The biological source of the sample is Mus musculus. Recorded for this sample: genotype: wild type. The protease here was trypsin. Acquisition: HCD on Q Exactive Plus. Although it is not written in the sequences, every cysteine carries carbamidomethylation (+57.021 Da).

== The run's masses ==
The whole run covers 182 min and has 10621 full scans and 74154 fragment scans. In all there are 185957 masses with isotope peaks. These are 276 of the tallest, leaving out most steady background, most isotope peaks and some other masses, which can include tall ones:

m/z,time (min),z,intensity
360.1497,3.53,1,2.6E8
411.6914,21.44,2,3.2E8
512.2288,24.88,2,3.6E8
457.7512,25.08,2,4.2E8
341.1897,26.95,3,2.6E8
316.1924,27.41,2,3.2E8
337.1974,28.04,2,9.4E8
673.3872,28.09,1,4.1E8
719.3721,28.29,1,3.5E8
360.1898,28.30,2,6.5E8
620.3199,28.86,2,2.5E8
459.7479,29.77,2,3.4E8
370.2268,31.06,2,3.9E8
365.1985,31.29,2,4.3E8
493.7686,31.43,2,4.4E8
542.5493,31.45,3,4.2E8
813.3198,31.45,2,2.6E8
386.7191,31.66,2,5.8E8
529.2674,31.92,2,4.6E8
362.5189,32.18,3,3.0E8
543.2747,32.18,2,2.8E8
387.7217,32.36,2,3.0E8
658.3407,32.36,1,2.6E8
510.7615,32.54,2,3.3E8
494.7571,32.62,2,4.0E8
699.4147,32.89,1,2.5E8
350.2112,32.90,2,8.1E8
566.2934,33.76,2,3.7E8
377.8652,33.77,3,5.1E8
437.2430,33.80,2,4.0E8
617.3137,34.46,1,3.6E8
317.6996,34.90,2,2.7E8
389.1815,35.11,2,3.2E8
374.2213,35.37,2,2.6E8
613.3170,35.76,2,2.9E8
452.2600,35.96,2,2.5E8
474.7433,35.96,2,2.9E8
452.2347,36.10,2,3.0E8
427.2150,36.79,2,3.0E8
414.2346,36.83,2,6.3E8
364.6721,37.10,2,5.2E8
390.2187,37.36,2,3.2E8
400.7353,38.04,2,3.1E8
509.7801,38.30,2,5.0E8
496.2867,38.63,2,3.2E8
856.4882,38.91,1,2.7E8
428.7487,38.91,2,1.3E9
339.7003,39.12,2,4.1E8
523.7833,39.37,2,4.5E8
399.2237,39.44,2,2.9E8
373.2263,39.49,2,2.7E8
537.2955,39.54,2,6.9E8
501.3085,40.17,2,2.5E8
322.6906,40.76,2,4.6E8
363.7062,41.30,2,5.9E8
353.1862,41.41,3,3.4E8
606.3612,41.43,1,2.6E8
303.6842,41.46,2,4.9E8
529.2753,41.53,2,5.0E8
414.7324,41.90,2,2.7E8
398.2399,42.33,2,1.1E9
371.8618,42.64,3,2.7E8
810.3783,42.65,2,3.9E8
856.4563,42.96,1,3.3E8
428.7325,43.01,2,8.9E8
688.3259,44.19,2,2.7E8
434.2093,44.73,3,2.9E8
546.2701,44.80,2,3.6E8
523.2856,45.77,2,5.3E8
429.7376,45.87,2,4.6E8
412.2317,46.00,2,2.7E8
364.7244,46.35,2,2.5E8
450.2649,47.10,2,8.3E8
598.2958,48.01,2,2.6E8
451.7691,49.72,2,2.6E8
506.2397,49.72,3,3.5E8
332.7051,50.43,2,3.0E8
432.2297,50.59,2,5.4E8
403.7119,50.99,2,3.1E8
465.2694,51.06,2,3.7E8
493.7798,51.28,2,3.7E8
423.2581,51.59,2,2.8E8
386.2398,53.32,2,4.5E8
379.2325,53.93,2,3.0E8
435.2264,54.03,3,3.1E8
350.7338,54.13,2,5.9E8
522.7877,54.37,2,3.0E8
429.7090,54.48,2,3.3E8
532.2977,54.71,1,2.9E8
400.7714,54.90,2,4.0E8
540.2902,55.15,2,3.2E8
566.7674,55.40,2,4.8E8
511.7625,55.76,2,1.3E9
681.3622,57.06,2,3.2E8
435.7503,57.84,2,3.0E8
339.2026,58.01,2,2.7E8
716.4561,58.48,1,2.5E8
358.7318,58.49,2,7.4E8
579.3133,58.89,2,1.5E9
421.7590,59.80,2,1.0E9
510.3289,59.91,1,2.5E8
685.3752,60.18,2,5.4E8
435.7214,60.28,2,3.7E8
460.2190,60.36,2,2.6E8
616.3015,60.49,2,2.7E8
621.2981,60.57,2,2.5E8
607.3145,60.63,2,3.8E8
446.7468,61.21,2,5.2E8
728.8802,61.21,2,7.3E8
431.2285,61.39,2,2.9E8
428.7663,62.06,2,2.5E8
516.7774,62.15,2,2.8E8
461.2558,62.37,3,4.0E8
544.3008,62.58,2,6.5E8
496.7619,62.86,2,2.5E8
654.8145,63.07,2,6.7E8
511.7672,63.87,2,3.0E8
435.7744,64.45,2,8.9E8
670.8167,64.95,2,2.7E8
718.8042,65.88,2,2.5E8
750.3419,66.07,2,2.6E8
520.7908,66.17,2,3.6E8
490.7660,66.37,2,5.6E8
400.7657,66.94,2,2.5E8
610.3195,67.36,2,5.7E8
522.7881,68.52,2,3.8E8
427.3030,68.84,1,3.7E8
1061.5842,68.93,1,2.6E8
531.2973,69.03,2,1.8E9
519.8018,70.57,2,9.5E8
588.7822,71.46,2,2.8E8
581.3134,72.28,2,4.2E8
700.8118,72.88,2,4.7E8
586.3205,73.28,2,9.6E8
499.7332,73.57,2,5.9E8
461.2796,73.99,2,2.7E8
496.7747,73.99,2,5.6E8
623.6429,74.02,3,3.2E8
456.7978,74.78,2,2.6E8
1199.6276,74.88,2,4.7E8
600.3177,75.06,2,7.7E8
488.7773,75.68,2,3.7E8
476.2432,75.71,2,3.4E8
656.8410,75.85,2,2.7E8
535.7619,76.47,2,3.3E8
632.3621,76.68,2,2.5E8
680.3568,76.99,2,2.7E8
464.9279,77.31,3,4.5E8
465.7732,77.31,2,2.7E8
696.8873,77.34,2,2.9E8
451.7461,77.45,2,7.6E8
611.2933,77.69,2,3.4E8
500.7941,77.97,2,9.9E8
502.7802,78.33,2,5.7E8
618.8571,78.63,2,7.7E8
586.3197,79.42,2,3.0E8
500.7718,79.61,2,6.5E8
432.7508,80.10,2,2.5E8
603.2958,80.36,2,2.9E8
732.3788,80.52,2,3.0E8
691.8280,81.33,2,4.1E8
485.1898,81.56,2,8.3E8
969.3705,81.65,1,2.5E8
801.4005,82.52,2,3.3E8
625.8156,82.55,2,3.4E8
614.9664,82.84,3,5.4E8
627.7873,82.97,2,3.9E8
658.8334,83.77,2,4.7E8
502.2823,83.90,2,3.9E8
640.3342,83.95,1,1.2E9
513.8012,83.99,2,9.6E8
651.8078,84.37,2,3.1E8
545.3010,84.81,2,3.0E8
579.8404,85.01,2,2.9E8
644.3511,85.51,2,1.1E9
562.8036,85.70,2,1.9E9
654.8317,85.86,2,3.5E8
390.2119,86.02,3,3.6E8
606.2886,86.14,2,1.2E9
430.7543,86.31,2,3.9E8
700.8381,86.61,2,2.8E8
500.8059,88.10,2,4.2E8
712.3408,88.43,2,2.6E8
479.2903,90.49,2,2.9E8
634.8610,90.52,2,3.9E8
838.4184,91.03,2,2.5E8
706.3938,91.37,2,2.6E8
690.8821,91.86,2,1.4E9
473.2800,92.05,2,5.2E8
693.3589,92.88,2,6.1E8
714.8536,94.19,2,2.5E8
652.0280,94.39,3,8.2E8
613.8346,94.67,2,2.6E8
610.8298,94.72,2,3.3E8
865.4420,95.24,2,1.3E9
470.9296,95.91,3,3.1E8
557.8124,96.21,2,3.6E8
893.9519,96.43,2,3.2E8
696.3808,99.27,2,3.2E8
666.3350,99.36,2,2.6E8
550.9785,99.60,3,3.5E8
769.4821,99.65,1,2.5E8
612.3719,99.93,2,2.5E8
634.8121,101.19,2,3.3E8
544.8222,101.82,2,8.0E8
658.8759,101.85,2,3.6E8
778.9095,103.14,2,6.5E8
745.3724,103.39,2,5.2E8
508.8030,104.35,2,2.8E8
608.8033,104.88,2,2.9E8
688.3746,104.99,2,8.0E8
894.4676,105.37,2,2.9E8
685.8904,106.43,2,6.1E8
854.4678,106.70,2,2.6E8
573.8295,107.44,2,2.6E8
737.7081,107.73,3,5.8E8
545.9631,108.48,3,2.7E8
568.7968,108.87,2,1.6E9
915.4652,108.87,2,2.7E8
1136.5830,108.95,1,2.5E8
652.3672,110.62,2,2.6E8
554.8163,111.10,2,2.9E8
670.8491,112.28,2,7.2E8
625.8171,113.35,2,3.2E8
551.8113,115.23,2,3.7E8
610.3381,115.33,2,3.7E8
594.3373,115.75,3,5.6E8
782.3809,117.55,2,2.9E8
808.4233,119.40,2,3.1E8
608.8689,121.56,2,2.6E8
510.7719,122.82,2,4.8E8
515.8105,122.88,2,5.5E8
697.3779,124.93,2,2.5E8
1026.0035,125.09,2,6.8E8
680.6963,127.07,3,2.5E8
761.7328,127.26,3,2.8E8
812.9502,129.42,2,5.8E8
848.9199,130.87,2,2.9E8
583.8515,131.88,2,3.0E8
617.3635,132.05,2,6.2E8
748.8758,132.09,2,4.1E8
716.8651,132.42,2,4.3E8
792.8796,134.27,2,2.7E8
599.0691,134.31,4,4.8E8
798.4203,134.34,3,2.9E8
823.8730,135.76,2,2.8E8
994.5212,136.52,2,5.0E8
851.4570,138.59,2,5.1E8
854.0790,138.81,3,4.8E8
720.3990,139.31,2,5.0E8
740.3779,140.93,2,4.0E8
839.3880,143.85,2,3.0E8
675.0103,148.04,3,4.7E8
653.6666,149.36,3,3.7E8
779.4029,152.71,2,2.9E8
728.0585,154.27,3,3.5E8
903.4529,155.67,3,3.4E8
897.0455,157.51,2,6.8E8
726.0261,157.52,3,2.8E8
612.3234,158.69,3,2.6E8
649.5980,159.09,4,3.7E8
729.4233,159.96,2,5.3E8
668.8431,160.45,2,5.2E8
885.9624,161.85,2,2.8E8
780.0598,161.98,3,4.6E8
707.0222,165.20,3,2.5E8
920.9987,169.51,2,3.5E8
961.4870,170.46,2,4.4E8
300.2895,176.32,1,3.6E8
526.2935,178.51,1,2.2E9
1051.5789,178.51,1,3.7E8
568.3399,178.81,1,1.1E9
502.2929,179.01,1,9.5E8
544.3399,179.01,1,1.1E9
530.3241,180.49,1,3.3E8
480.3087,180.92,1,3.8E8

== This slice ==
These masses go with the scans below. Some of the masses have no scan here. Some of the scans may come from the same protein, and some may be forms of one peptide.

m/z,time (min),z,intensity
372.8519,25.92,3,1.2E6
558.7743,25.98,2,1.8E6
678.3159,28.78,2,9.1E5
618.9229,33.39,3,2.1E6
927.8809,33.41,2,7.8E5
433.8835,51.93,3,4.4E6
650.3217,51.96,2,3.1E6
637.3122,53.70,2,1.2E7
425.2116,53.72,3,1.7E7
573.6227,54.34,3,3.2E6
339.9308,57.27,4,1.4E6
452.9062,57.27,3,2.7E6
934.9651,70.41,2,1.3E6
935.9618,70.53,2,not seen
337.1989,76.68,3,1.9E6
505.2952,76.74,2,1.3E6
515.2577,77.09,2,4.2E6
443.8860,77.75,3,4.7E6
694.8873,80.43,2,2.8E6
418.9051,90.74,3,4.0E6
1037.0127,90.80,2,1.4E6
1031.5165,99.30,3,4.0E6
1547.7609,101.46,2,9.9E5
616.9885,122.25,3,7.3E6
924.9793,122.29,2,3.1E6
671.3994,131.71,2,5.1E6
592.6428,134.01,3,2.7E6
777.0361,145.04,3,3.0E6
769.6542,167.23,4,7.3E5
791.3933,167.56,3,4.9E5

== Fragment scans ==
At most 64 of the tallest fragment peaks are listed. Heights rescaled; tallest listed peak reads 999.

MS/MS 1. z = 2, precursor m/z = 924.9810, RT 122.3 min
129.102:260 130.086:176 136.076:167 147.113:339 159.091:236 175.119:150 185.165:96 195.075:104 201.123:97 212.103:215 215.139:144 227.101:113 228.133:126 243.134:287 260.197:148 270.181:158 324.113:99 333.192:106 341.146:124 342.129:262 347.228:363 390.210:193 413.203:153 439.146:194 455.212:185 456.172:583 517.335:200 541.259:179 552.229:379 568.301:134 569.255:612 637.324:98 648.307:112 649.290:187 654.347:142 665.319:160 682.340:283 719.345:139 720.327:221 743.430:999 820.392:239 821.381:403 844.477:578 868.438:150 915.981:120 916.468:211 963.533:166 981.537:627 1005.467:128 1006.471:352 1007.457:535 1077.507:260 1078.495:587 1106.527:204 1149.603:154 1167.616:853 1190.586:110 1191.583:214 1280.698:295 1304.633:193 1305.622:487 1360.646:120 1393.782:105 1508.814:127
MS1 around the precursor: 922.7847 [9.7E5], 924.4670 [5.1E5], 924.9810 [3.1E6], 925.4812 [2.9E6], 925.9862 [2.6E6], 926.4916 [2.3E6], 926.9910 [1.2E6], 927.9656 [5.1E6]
Shortlist:
1. NPEDLIWHTPEGISIK, 99%
Fragment assignments: 129.102: y1-18, 130.086: y1-17, 147.113: y1, 159.091: Imm-W, 195.075: b2-17, 201.123: int(IS), 212.103: b2, 227.101: int(PE), 260.197: y2, 341.146: b3, 342.129: int(PED), 347.228: y3, 439.146: b4-17, 455.212: int(PEDL), 456.172: b4, 517.335: y5, 541.259: a5, 552.229: b5-17, 568.301: int(PEDLI), 569.255: b5, 654.347: a6, 665.319: b6-17, 682.340: b6, 743.430: y7, 844.477: y8, 915.981: parent-18^2+, 916.468: parent-17^2+, 963.533: y9-18, 981.537: y9, 1106.527: b9, 1149.603: y10-18, 1167.616: y10, 1280.698: y11, 1393.782: y12, 1508.814: y13

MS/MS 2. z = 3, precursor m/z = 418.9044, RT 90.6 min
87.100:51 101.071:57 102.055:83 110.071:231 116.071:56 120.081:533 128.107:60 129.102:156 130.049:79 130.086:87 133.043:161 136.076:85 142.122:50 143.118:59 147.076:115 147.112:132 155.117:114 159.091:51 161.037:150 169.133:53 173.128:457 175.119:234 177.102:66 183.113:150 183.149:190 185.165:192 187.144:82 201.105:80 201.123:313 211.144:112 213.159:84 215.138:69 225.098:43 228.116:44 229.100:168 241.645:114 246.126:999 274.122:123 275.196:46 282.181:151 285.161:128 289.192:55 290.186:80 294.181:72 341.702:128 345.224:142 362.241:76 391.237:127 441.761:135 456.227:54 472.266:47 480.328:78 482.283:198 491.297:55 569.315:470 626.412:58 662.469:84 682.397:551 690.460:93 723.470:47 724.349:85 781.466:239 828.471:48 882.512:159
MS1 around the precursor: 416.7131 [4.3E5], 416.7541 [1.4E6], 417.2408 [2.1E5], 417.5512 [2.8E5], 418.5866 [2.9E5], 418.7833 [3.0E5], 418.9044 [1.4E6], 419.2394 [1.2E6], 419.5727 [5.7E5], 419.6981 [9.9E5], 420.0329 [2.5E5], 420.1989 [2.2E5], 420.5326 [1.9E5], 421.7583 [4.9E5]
Shortlist:
1. CIVTVLSHGLR, 99%
Fragment assignments: 110.071: Imm-H, 133.043: a1, 173.128: int(VT-28), 175.119: y1, 183.113: int(VT-18), 185.165: int(IV-28), 201.123: int(VT), 213.159: int(IV), 225.098: int(SH), 241.645: y4^2+, 246.126: a2, 274.122: b2, 285.161: y5^2+, 341.702: y6^2+, 345.224: y3, 391.237: y7^2+, 441.761: y8^2+, 456.227: b4-18, 482.283: y4, 491.297: y9^2+, 569.315: y5, 682.397: y6, 781.466: y7, 882.512: y8

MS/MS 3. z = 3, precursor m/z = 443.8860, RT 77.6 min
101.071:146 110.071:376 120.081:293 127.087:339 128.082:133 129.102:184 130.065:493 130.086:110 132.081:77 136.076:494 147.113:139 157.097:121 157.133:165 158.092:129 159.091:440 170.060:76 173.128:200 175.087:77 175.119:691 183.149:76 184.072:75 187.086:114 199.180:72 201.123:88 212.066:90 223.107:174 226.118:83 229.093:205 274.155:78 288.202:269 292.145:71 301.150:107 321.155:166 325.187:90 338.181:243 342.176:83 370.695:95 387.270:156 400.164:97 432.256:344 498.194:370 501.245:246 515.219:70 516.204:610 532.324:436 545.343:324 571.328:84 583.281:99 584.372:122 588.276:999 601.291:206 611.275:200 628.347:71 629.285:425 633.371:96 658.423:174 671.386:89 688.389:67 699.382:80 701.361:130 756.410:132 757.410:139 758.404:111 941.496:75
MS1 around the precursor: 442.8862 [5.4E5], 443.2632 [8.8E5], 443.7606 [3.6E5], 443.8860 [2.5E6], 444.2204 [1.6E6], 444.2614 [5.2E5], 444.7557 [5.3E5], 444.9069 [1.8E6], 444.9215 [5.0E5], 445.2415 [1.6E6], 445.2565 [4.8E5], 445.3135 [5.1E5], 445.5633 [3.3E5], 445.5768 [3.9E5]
Shortlist:
1. EDRDILSYYR, 99%
Fragment assignments: 136.076: Imm-Y, 158.092: y1-17, 175.119: y1, 321.155: y2-17, 338.181: y2, 342.176: y5-18^2+, 498.194: b4-18, 501.245: y3, 516.204: b4, 588.276: y4, 601.291: a5, 611.275: b5-18, 629.285: b5, 701.361: y5

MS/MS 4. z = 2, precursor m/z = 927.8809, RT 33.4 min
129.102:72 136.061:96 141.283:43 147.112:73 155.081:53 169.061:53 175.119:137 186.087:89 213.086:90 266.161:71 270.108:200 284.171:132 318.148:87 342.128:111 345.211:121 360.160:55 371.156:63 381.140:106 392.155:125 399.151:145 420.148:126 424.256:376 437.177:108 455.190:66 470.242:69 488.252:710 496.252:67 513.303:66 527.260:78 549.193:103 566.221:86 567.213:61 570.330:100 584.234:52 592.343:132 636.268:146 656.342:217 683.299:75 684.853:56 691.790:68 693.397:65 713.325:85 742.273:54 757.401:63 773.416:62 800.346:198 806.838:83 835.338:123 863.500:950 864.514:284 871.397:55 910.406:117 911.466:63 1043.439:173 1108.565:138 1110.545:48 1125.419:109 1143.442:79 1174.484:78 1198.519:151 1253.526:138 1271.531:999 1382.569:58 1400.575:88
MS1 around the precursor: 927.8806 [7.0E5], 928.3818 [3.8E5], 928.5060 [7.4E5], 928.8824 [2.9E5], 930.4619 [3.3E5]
Shortlist:
1. GQGPDEPMDGASGENEHK, 99%
Fragment assignments: 129.102: y1-18, 147.112: y1, 169.061: b2-17, 186.087: b2, 266.161: y2-18, 270.108: int(GPD), 284.171: y2, 342.128: int(PDE), 399.151: int(GPDE), 437.177: b5-18, 455.190: b5, 527.260: y4, 566.221: b6-18, 567.213: b6-17, 584.234: b6, 636.268: y12^2+, 691.790: y13-18^2+, 713.325: y6, 800.346: y7, 806.838: y15^2+, 835.338: y16^2+, 871.397: y8, 910.406: y9-18, 1043.439: y10, 1125.419: b12-17, 1174.484: y11, 1253.526: y12-18, 1271.531: y12, 1382.569: y13-18, 1400.575: y13

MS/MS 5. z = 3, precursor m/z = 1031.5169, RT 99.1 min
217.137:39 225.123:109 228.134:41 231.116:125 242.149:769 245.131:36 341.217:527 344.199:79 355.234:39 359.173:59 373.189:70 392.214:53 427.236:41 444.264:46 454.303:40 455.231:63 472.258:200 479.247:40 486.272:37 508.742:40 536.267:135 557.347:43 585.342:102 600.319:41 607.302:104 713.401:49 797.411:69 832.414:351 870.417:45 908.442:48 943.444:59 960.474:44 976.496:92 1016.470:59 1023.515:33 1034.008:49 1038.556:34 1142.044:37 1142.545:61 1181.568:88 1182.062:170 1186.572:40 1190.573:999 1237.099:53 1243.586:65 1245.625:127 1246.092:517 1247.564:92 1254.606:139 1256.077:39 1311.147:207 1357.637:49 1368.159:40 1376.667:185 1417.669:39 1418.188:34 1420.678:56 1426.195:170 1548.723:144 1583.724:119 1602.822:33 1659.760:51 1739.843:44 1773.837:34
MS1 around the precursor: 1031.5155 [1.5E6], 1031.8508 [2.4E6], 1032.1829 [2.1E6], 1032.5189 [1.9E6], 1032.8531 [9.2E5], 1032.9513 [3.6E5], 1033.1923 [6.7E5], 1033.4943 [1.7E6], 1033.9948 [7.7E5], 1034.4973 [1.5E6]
Shortlist:
1. LQVMIQPSEDIVRPENGPEQPQAGSSASK, 99%
Fragment assignments: 217.137: int(MI-28), 225.123: b2-17, 228.134: int(QV), 231.116: int(VM), 242.149: b2, 245.131: int(MI), 341.217: b3, 344.199: int(VMI), 359.173: int(QVM), 373.189: int(MIQ), 392.214: y4, 444.264: a4, 455.231: b4-17, 472.258: b4, 479.247: y5, 536.267: y6, 557.347: a5, 585.342: b5, 607.302: y7, 713.401: b6, 832.414: y9, 870.417: y17^2+, 943.444: y10-17, 960.474: y10, 976.496: y19^2+, 1034.008: y20^2+, 1142.044: y22^2+, 1142.545: y22^2+ 13C, 1181.568: y23-18^2+, 1182.062: y23-17^2+, 1186.572: y12, 1190.573: y23^2+, 1243.586: y13, 1246.092: y24-17^2+, 1254.606: y24^2+, 1311.147: y25^2+, 1357.637: y14, 1368.159: y26-17^2+, 1376.667: y26^2+, 1417.669: y27-17^2+, 1426.195: y27^2+, 1583.724: y16, 1739.843: y17

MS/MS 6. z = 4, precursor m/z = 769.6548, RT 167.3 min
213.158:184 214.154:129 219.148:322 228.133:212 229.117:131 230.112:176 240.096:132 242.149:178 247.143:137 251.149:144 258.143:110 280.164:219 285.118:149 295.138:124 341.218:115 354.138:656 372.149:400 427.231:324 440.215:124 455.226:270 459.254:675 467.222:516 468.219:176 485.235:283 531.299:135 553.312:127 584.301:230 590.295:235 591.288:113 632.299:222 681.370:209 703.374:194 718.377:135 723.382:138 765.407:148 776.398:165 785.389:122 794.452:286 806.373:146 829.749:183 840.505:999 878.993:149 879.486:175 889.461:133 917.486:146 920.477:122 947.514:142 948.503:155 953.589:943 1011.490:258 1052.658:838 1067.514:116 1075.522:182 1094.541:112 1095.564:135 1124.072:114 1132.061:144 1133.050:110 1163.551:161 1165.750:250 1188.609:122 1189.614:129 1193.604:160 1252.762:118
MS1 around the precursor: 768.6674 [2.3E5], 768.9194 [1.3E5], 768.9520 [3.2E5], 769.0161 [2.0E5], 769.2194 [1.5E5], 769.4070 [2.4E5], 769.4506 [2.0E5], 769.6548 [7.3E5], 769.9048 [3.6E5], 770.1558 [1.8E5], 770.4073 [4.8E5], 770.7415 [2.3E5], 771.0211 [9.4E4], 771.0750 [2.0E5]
Shortlist:
1. QPVFVQLLQGVFRVYHCNWLMPSQK via the M+1 peak, 90%
Fragment assignments: 258.143: y2-17, 341.218: int(VQL), 455.226: b4-17, 459.254: y4, 553.312: b5-18, 590.295: y5, 681.370: b6-18, 703.374: y6, 794.452: b7-18, 878.993: b15-18^2+, 879.486: b15-17^2+, 889.461: y7, 917.486: y22^3+, 947.514: b16-18^2+, 1011.490: y16^2+, 1075.522: y17^2+, 1132.061: y18^2+, 1163.551: y9, 1188.609: y19^2+

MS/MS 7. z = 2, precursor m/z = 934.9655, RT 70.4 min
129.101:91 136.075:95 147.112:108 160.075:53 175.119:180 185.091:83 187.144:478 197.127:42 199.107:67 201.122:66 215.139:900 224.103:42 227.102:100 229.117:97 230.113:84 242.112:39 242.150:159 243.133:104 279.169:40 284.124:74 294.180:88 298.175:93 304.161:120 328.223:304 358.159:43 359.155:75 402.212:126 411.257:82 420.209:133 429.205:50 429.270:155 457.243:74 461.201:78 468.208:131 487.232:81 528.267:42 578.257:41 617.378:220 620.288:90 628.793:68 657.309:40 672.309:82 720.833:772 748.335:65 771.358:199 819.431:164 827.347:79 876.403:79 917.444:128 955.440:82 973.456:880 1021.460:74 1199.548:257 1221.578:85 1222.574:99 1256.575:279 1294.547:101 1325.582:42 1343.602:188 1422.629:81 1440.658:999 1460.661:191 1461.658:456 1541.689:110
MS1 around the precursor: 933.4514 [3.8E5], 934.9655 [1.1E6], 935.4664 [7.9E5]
Shortlist:
1. TLLTPSGPEPGAQAEGTDK, 99%
Fragment assignments: 129.101: y1-18, 147.112: y1, 185.091: int(PS), 187.144: a2, 197.127: b2-18, 199.107: int(TP), 215.139: b2, 224.103: int(PSG-18), 227.102: int(PE), 242.112: int(PSG), 284.124: int(GPE), 328.223: b3, 359.155: int(AEGT), 411.257: b4-18, 420.209: y4, 429.270: b4, 468.208: int(PSGPE), 487.232: y10^2+, 620.288: y6, 628.793: y13^2+, 672.309: y14^2+, 720.833: y15^2+, 771.358: y16^2+, 876.403: y9, 955.440: y10-18, 973.456: y10, 1199.548: y12, 1256.575: y13, 1325.582: y14-18, 1343.602: y14, 1440.658: y15, 1541.689: y16

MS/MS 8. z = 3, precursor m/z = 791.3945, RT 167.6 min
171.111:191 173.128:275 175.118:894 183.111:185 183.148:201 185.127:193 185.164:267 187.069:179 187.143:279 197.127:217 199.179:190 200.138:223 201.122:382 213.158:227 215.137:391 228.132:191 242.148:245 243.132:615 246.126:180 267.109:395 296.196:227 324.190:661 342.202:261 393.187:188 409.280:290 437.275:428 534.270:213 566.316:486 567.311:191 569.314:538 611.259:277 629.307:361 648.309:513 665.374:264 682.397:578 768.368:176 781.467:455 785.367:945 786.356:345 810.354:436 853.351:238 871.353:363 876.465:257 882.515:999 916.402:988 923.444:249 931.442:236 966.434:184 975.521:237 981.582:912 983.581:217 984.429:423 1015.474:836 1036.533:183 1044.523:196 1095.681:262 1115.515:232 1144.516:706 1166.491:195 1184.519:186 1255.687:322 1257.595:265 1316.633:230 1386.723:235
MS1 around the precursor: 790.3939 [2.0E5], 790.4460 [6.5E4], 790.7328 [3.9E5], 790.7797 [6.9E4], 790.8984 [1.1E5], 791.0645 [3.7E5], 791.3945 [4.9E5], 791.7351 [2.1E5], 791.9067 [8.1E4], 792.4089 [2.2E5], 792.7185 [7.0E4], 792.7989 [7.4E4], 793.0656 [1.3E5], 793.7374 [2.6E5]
Shortlist:
1. EHTCETLLMCIVTVLSHGLR via the M+3 peak, 90%
Fragment assignments: 175.118: y1, 267.109: b2, 569.314: y5, 665.374: y6-17, 682.397: y6, 781.467: y7, 853.351: b7-18, 871.353: b7, 882.515: y8, 966.434: b8-18, 981.582: y9, 984.429: b8

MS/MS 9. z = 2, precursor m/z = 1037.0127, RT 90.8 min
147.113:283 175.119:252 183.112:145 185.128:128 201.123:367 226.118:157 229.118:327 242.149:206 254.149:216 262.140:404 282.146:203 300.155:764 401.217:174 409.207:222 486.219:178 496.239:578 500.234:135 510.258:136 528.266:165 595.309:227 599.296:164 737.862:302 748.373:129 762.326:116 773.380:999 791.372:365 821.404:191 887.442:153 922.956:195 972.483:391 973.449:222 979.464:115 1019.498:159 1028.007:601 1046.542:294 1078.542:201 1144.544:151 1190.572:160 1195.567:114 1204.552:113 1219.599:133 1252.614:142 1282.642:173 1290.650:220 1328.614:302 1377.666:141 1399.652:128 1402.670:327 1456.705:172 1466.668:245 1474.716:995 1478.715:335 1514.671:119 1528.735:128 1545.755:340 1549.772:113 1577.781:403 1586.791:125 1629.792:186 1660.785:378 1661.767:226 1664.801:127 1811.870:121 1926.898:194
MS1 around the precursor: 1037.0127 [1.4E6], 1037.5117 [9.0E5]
Shortlist:
1. EVALDAPSPDRTPEVSFDK, 99%
Fragment assignments: 147.113: y1, 185.128: int(AL), 201.123: a2, 229.118: b2, 262.140: y2, 282.146: b3-18, 300.155: b3, 409.207: y3, 496.239: y4, 510.258: b5-18, 528.266: b5, 595.309: y5, 737.862: y13^2+, 773.380: y14^2+, 821.404: y7, 887.442: y16^2+, 922.956: y17^2+, 972.483: y18^2+, 1028.007: parent-18^2+, 1078.542: y9, 1252.614: b12, 1377.666: y12, 1456.705: y13-18, 1474.716: y13, 1478.715: b14, 1528.735: y14-17, 1545.755: y14, 1577.781: b15, 1660.785: y15, 1664.801: b16, 1811.870: b17, 1926.898: b18

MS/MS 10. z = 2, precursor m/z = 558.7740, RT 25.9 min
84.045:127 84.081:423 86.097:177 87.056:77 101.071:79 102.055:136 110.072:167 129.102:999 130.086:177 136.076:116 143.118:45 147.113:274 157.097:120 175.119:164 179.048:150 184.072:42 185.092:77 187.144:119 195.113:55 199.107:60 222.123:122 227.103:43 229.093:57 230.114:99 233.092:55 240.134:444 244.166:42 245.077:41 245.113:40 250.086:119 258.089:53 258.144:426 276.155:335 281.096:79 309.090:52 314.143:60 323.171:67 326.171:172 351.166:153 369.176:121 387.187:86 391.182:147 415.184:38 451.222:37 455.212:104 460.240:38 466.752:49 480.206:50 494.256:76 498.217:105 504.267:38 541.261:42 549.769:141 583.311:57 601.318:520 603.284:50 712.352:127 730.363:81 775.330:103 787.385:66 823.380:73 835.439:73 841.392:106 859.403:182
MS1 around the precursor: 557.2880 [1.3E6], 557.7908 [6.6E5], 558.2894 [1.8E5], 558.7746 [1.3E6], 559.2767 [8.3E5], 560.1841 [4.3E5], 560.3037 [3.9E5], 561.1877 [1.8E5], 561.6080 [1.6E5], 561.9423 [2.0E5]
Shortlist:
1. EKEEPLN(deam)EK, 99%
Fragment assignments: 84.045: Imm-E-18, 84.081: Imm-K-17, 86.097: Imm-L/I, 102.055: a1, 129.102: y1-18, 130.086: y1-17, 147.113: y1, 199.107: int(EP-28), 227.103: int(EP), 240.134: b2-18, 245.077: int(N(deam)E), 258.144: b2, 276.155: y2, 326.171: int(PLN(deam)), 369.176: b3-18, 387.187: b3, 391.182: y3, 455.212: int(EPLN(deam)), 494.256: y8^2+, 498.217: b4-18, 504.267: y4, 549.769: parent-18^2+, 583.311: y5-18, 601.318: y5, 712.352: y6-18, 730.363: y6, 823.380: b7-18, 841.392: b7, 859.403: y7

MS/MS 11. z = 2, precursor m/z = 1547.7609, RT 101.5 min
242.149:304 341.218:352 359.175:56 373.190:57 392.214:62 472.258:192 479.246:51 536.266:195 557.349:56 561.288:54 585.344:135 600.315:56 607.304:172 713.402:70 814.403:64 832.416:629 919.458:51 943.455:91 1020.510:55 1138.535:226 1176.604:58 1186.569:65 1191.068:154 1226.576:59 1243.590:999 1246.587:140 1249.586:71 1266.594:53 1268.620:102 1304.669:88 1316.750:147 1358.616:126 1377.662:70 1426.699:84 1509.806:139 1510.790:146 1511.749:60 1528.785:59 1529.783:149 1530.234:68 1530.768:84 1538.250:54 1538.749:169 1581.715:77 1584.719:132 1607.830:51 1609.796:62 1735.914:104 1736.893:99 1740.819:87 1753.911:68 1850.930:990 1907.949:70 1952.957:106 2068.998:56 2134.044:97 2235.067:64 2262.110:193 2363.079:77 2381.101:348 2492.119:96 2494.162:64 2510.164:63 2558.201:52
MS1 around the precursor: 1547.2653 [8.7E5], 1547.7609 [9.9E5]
Shortlist:
1. LQVMIQPSEDIVRPEN(deam)GPEQPQAGSSASK via the M+1 peak, 90%
Fragment assignments: 242.149: b2, 341.218: b3, 359.175: int(QVM), 373.190: int(MIQ), 392.214: y4, 472.258: b4, 479.246: y5, 536.266: y6, 557.349: a5, 585.344: b5, 607.304: y7, 713.402: b6, 814.403: y9-18, 832.416: y9, 943.455: y10-17, 1186.569: y12, 1191.068: y23^2+, 1226.576: y13-17, 1243.590: y13, 1246.587: y24-17^2+, 1358.616: y14, 1426.699: y27^2+, 1509.806: b13, 1538.250: parent-18^2+, 1538.749: parent-17^2+, 1584.719: y16, 1735.914: b15, 1740.819: y17, 1850.930: b16, 1907.949: b17, 1952.957: y19, 2134.044: b19, 2262.110: b20, 2381.101: y23

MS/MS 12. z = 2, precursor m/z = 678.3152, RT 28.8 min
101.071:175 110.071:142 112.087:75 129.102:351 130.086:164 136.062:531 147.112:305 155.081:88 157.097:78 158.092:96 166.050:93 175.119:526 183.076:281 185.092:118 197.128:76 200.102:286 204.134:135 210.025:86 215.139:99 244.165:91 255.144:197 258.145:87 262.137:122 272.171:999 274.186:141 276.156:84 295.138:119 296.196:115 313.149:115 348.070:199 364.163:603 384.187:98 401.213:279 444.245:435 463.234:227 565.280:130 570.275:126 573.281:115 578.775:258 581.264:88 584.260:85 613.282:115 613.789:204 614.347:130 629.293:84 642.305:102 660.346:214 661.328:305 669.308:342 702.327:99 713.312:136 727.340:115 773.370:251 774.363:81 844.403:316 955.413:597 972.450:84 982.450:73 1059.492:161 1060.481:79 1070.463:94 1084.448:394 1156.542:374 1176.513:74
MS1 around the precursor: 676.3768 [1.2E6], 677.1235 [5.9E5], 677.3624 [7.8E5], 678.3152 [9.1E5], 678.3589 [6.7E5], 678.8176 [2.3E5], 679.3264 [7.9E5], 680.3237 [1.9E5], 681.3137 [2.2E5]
Shortlist:
1. ERDVENPDEPR, 99%
Fragment assignments: 112.087: Imm-R-17, 158.092: y1-17, 175.119: y1, 255.144: y2-17, 272.171: y2, 384.187: y3-17, 401.213: y3, 613.282: y5, 613.789: y10^2+, 629.293: b5, 669.308: parent-18^2+, 727.340: y6, 955.413: b8, 1070.463: y9, 1084.448: b9
Probable second peptide in the scan: AQPSQAAEEPAEK, 2+, precursor 678.32. Ions: 147.112: y1, 200.102: b2, 276.156: y2, 444.245: y4, 702.327: y6, 773.370: y7, 844.403: y8, 1059.492: y10, 1156.542: y11

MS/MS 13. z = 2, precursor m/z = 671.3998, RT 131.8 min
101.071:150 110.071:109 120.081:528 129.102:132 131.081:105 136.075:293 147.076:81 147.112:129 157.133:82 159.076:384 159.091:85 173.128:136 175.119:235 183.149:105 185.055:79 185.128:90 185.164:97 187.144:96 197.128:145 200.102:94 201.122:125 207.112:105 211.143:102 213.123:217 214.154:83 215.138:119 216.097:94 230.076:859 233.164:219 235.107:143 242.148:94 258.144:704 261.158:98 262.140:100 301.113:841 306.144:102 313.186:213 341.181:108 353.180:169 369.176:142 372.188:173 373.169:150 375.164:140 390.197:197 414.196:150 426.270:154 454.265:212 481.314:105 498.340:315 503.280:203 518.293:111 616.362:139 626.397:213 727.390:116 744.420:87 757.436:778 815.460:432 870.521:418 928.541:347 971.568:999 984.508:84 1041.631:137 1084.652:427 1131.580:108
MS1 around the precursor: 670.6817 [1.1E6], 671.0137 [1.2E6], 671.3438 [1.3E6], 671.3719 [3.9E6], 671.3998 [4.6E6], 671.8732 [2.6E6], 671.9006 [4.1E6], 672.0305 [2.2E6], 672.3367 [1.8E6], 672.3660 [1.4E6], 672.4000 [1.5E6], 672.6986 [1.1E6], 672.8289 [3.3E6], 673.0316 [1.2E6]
Shortlist:
1. SAVITIMQPILR, 99%
Fragment assignments: 101.071: Imm-Q, 131.081: a2, 159.076: b2, 175.119: y1, 258.144: b3, 454.265: b5-18, 481.314: y4-17, 498.340: y4, 626.397: y5, 757.436: y6, 870.521: y7, 971.568: y8, 1084.652: y9

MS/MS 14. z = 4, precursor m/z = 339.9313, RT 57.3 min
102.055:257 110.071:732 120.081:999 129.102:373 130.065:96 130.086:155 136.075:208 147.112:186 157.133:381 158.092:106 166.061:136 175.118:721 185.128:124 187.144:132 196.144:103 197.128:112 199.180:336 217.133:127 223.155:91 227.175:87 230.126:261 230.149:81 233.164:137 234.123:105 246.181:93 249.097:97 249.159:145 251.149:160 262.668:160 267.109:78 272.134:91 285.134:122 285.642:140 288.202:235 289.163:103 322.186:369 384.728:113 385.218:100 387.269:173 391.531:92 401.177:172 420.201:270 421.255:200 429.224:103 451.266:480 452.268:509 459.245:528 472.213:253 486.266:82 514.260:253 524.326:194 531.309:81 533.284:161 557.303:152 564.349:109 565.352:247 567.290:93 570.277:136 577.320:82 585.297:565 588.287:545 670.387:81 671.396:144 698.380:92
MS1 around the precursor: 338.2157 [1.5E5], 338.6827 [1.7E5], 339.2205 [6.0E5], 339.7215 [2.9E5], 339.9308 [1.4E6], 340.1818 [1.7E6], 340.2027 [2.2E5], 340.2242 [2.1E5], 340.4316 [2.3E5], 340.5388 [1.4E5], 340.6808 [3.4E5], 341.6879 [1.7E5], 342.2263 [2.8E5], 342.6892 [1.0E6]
Shortlist:
1. AIRDEAIEHFR, 99%
Fragment assignments: 102.055: Imm-E, 110.071: Imm-H, 120.081: Imm-F, 157.133: a2, 158.092: y1-17, 175.118: y1, 185.128: b2, 230.126: y3^2+, 249.097: int(EH-18), 267.109: int(EH), 272.134: int(RD), 285.134: int(HF), 285.642: y4-18^2+, 322.186: y2, 385.218: int(IRD), 391.531: y9^3+, 401.177: int(RDE), 429.224: y10^3+, 459.245: y3, 472.213: int(RDEA), 514.260: int(IRDE), 557.303: a5, 567.290: b5-18, 570.277: y4-18, 585.297: b5, 588.287: y4

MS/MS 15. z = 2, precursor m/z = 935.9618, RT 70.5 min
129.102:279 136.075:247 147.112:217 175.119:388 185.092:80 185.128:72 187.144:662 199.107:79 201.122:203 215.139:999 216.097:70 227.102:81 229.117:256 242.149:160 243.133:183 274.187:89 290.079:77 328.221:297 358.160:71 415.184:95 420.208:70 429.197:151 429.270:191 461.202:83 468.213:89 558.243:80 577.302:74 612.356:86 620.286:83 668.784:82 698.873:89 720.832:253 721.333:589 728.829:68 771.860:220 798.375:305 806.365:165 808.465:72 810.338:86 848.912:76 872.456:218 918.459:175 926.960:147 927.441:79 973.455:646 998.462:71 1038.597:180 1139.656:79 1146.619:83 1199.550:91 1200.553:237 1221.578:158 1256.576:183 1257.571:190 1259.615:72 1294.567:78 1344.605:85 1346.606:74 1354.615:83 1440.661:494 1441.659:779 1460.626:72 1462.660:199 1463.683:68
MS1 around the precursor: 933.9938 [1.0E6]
Shortlist:
1. TLLTPSGPEPGAQAEGTDK via the M+2 peak, 90%
Fragment assignments: 129.102: y1-18, 147.112: y1, 187.144: a2, 215.139: b2, 328.221: b3, 420.208: y4, 429.270: b4, 620.286: y6, 720.832: y15^2+, 721.333: y15^2+ 13C, 973.455: y10, 1199.550: y12, 1200.553: y12 13C, 1256.576: y13, 1257.571: y13 13C, 1440.661: y15, 1441.659: y15 13C

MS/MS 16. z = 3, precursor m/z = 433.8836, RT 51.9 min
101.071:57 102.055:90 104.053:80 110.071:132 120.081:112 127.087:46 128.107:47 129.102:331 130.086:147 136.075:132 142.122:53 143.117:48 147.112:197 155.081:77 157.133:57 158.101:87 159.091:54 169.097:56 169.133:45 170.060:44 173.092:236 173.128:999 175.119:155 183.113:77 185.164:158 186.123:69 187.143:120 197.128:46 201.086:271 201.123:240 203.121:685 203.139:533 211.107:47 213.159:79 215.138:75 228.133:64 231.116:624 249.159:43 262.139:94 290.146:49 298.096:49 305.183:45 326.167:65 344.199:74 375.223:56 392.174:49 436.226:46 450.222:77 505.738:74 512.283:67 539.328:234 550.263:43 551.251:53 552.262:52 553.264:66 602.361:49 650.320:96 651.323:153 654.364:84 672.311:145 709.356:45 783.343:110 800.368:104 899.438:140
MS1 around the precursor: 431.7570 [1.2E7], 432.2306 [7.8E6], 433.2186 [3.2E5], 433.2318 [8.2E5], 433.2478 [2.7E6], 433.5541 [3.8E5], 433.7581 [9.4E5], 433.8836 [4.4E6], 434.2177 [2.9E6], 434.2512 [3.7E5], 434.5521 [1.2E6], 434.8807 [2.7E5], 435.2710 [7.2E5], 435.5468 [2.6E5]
Shortlist:
1. SLAEVQCHLDK, 99%
Fragment assignments: 101.071: Imm-Q, 102.055: Imm-E, 110.071: Imm-H, 129.102: y1-18, 130.086: y1-17, 147.112: y1, 173.128: a2, 183.113: b2-18, 201.123: b2, 262.139: y2, 375.223: y3, 392.174: y6-17^2+, 450.222: y7^2+, 505.738: y8-18^2+, 512.283: y4, 550.263: y9^2+, 650.320: parent^2+, 672.311: y5, 783.343: y6-17, 800.368: y6, 899.438: y7

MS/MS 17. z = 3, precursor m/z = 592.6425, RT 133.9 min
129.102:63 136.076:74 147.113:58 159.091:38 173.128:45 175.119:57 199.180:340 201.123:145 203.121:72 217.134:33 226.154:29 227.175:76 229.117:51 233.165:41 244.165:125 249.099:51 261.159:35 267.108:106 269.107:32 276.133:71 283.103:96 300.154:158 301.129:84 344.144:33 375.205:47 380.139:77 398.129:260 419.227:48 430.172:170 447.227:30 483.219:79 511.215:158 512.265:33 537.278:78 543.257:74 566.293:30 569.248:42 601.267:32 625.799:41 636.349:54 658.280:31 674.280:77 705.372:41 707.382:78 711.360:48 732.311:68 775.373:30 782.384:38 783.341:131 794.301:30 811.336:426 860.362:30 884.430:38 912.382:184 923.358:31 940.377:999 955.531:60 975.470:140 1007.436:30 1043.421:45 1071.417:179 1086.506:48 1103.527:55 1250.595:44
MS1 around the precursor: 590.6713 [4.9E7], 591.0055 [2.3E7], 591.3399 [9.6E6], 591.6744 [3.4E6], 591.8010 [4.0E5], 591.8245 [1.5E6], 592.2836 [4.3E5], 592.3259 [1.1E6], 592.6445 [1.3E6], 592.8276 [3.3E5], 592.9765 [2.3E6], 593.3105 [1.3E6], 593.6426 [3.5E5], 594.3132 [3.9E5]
Shortlist:
1. IIADIFQYTAQHMPK, 99%
Fragment assignments: 129.102: y1-18, 136.076: Imm-Y, 147.113: y1, 199.180: a2, 226.154: y2-18, 227.175: b2, 244.165: y2, 300.154: int(IAD), 375.205: y3, 512.265: y4, 543.257: y9-18^2+, 625.799: y10^2+, 711.360: y6, 775.373: y13^2+, 975.470: y8, 1086.506: y9-17, 1103.527: y9, 1250.595: y10

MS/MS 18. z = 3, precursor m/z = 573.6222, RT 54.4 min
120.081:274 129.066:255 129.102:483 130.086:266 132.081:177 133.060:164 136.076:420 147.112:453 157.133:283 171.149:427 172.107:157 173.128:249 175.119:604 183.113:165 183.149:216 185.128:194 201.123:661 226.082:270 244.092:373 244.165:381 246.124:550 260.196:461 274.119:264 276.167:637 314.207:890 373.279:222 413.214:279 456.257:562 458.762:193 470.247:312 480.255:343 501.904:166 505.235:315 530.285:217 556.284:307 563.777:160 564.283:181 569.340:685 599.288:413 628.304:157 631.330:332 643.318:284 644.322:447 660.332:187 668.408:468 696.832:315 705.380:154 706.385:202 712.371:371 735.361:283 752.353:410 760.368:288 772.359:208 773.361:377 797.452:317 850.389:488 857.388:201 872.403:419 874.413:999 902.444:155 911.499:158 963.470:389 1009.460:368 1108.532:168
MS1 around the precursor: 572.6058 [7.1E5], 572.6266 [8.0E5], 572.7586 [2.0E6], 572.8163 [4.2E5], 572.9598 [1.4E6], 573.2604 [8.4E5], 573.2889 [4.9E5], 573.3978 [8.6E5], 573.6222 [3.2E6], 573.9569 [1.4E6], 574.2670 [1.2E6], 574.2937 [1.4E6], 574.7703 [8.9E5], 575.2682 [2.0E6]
Shortlist:
1. VVQHFVHCIETHGR, 99%
Fragment assignments: 120.081: Imm-F, 171.149: a2, 175.119: y1, 470.247: y4, 505.235: y8^2+, 599.288: y5, 628.304: y10^2+, 696.832: y11^2+, 712.371: y6, 735.361: b12-18^2+, 752.353: y12-17^2+, 872.403: y7, 1009.460: y8, 1108.532: y9
Probable second peptide in the scan: GADQEYSAFR, 2+, precursor 572.26. Ions: 129.066: b2, 244.092: b3, 480.255: y4, 643.318: y5, 772.359: y6

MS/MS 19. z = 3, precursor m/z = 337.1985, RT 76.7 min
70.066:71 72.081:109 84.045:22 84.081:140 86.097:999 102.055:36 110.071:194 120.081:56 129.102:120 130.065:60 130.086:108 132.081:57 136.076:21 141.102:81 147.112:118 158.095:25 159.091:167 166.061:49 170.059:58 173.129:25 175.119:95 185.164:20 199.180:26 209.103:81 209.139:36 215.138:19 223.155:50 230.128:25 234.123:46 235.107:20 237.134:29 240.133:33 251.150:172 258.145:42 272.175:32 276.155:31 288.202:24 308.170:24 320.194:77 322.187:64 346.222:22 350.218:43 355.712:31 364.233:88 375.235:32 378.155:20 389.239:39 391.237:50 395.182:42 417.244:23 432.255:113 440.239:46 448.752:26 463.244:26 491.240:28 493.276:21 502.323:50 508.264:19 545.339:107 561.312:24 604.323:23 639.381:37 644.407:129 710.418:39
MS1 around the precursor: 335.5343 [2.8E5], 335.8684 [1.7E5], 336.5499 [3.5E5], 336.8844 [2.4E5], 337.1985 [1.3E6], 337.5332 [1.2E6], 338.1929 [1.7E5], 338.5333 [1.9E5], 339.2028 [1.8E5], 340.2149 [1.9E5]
Shortlist:
1. LWAHLIEK, 99%
Fragment assignments: 84.045: Imm-E-18, 84.081: Imm-K-17, 86.097: Imm-L/I, 102.055: Imm-E, 110.071: Imm-H, 129.102: y1-18, 130.086: y1-17, 147.112: y1, 159.091: Imm-W, 209.103: int(AH), 223.155: int(HL-28), 251.150: int(HL), 258.145: y2-18, 272.175: a2, 276.155: y2, 320.194: y5^2+, 322.187: int(AHL), 355.712: y6^2+, 364.233: int(HLI), 389.239: y3, 395.182: int(WAH), 440.239: y7-17^2+, 448.752: y7^2+, 493.276: int(HLIE), 502.323: y4, 508.264: b4, 639.381: y5, 710.418: y6

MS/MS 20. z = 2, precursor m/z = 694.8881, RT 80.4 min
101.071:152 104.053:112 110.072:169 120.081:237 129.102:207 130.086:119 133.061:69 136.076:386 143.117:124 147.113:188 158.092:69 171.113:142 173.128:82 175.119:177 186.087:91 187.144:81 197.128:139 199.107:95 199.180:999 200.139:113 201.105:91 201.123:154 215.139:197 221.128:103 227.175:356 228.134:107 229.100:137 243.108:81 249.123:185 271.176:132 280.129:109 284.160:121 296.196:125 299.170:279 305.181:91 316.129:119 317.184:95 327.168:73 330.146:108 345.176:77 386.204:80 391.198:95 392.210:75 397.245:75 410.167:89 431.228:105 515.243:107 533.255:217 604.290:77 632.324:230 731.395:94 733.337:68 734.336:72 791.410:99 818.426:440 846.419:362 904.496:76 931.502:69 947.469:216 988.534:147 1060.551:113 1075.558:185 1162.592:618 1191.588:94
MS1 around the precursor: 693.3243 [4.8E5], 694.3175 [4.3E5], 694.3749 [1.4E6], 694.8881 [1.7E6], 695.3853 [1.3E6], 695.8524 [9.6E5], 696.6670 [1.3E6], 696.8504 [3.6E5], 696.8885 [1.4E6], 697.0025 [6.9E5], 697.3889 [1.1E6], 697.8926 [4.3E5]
Shortlist:
1. LISSGISVVEQEK, 99%
Fragment assignments: 101.071: Imm-Q, 129.102: y1-18, 130.086: y1-17, 147.113: y1, 199.180: a2, 227.175: b2, 296.196: b3-18, 345.176: int(ISSG), 386.204: y3-18, 515.243: y4-18, 533.255: y4, 632.324: y5, 731.395: y6, 818.426: y7, 931.502: y8, 988.534: y9, 1075.558: y10, 1162.592: y11

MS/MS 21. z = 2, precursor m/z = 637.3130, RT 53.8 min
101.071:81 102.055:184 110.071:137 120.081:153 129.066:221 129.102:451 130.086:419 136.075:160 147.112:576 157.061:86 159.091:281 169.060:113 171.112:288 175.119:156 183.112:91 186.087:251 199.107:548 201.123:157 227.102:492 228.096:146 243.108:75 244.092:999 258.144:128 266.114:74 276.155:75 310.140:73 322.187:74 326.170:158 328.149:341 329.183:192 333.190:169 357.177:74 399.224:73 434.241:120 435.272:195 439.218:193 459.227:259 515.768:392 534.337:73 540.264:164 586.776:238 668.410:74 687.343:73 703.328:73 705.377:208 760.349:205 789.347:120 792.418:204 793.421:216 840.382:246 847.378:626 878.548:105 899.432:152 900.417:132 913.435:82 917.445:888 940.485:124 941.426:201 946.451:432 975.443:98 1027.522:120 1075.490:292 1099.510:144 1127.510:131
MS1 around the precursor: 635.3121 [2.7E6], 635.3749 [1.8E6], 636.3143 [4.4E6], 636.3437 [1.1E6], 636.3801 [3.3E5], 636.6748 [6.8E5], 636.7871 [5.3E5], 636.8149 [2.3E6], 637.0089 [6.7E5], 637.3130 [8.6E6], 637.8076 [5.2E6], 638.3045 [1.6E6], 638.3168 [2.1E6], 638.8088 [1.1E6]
Shortlist:
1. AGDLPDRDTWK, 99%
Fragment assignments: 101.071: a2, 129.066: b2, 129.102: y1-18, 130.086: y1-17, 147.112: y1, 159.091: Imm-W, 244.092: b3, 326.170: int(DLP), 329.183: a4, 333.190: y2, 357.177: b4, 434.241: y3, 459.227: y7^2+, 515.768: y8^2+, 840.382: b8, 899.432: y7-18, 900.417: y7-17, 913.435: a9, 917.445: y7, 941.426: b9, 1099.510: a10, 1127.510: b10

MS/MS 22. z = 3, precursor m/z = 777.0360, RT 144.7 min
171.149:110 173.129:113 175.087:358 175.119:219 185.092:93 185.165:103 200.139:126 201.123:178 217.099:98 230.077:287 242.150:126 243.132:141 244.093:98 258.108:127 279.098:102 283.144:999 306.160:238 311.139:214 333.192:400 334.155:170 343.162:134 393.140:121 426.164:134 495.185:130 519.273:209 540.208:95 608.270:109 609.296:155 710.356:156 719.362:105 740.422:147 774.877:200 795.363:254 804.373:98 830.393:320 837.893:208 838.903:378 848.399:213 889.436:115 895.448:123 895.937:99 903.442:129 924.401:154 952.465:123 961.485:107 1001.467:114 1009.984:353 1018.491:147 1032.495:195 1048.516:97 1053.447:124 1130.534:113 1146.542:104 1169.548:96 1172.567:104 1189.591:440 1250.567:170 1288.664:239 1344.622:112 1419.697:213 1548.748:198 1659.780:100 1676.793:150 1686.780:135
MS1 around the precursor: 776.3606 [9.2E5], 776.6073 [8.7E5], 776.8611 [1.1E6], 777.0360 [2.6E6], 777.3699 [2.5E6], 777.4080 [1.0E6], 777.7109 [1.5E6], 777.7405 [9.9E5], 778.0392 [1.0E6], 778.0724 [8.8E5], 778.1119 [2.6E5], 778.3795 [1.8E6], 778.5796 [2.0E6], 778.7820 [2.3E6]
Shortlist:
1. FYDNIQEMVGSRPCIWWK, 99%
Fragment assignments: 230.077: int(DN), 242.150: int(IQ), 258.108: int(QE), 279.098: int(YD), 283.144: a2, 311.139: b2, 333.192: y2, 343.162: int(DNI), 393.140: int(YDN), 426.164: b3, 519.273: y3, 540.208: b4, 710.356: y11^2+, 774.877: y12^2+, 830.393: y13-17^2+, 838.903: y13^2+, 889.436: y6, 895.448: y14^2+, 952.465: y15^2+, 1001.467: y16-17^2+, 1009.984: y16^2+, 1172.567: y9-17, 1189.591: y9, 1288.664: y10, 1419.697: y11, 1548.748: y12, 1659.780: y13-17, 1676.793: y13

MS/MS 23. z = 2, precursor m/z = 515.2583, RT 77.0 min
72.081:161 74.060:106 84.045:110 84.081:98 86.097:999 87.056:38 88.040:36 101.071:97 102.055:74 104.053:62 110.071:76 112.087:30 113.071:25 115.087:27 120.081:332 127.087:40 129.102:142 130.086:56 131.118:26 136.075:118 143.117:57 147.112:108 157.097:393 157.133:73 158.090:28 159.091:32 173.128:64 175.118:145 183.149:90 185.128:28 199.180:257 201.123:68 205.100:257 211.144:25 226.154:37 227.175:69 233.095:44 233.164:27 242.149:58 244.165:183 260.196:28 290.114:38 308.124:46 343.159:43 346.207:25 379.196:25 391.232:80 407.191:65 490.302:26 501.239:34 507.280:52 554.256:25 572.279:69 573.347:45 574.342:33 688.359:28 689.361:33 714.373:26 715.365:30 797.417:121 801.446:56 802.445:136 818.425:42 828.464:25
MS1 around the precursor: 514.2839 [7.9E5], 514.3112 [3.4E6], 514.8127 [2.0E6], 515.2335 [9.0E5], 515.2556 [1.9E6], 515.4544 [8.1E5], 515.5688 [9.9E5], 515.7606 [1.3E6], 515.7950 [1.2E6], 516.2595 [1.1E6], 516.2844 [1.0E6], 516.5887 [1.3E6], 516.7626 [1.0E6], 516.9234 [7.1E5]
Shortlist:
1. TMGSYVFPK, 90%
Fragment assignments: 72.081: Imm-V, 74.060: a1, 84.081: Imm-K-17, 104.053: Imm-M, 120.081: Imm-F, 129.102: y1-18, 130.086: y1-17, 136.075: Imm-Y, 147.112: y1, 205.100: a2, 226.154: y2-18, 233.095: b2, 244.165: y2, 290.114: b3, 308.124: int(GSY), 391.232: y3, 407.191: int(GSYV), 490.302: y4, 797.417: y7

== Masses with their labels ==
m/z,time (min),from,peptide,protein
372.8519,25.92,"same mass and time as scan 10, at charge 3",EKEEPLN(deam)EK,Afg3l2
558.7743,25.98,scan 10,EKEEPLN(deam)EK,Afg3l2
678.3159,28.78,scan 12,ERDVENPDEPR,Rab3gap2
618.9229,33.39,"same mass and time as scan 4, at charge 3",GQGPDEPMDGASGENEHK,Itpr1
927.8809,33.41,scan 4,GQGPDEPMDGASGENEHK,Itpr1
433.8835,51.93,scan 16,SLAEVQCHLDK,Itpr1
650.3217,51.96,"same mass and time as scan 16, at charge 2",SLAEVQCHLDK,Itpr1
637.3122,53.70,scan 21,AGDLPDRDTWK,Slc6a1
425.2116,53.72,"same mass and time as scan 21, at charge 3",AGDLPDRDTWK,Slc6a1
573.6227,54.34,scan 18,VVQHFVHCIETHGR,Itpr1 (or a close relative)
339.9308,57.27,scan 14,AIRDEAIEHFR,Ndufaf1
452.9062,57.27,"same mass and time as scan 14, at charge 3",AIRDEAIEHFR,Ndufaf1
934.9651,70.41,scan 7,TLLTPSGPEPGAQAEGTDK,Adcy8
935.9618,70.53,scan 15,TLLTPSGPEPGAQAEGTDK via the M+2 peak,Adcy8
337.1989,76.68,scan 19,LWAHLIEK,Mmut
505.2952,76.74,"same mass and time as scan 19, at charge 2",LWAHLIEK,Mmut
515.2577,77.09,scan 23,TMGSYVFPK,Slc6a1
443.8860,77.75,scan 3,EDRDILSYYR,Itpr1
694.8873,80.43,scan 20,LISSGISVVEQEK,Eno2
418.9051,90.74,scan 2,CIVTVLSHGLR,Itpr1
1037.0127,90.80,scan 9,EVALDAPSPDRTPEVSFDK,Ndufaf1
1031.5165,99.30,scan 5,LQVMIQPSEDIVRPENGPEQPQAGSSASK,Slc6a1
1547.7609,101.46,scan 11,LQVMIQPSEDIVRPEN(deam)GPEQPQAGSSASK via the M+1 peak,Slc6a1
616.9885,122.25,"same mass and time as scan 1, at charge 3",NPEDLIWHTPEGISIK,Mmut
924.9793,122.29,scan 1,NPEDLIWHTPEGISIK,Mmut
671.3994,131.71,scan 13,SAVITIMQPILR,Itpr1
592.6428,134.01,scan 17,IIADIFQYTAQHMPK,Mmut
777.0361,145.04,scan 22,FYDNIQEMVGSRPCIWWK,Slc6a1
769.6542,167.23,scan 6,QPVFVQLLQGVFRVYHCNWLMPSQK via the M+1 peak,Itpr1
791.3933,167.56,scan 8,EHTCETLLMCIVTVLSHGLR via the M+3 peak,Itpr1

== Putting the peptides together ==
- Scans 1, 17 and 19: 3 peptides of Methylmalonyl-CoA mutase, mitochondrial (Mmut, P16332). These scans cover residues 53-68, 239-253 and 326-333 of its 748 residues.
- Scans 2, 3, 4, 6, 8, 13, 16 and 18: 8 peptides of Inositol 1,4,5-trisphosphate-gated calcium channel ITPR1 (Itpr1, P11881). These scans cover residues 725-734, 1136-1153, 1291-1304, 1505-1529, 1790-1800, 1959-1970 and 2524-2543 of its 2749 residues. 1 of the peptides could also come from a close relative.
- Scans 5, 11, 21, 22 and 23: 4 peptides of Sodium- and chloride-dependent GABA transporter 1 (Slc6a1, P31648). These scans cover residues 38-48, 480-497, 523-531 and 567-595 of its 599 residues.
- Scans 9 and 14: 2 peptides of Complex I intermediate-associated protein 30, mitochondrial (Ndufaf1, Q9CWX2). These scans cover residues 67-96 of its 328 residues.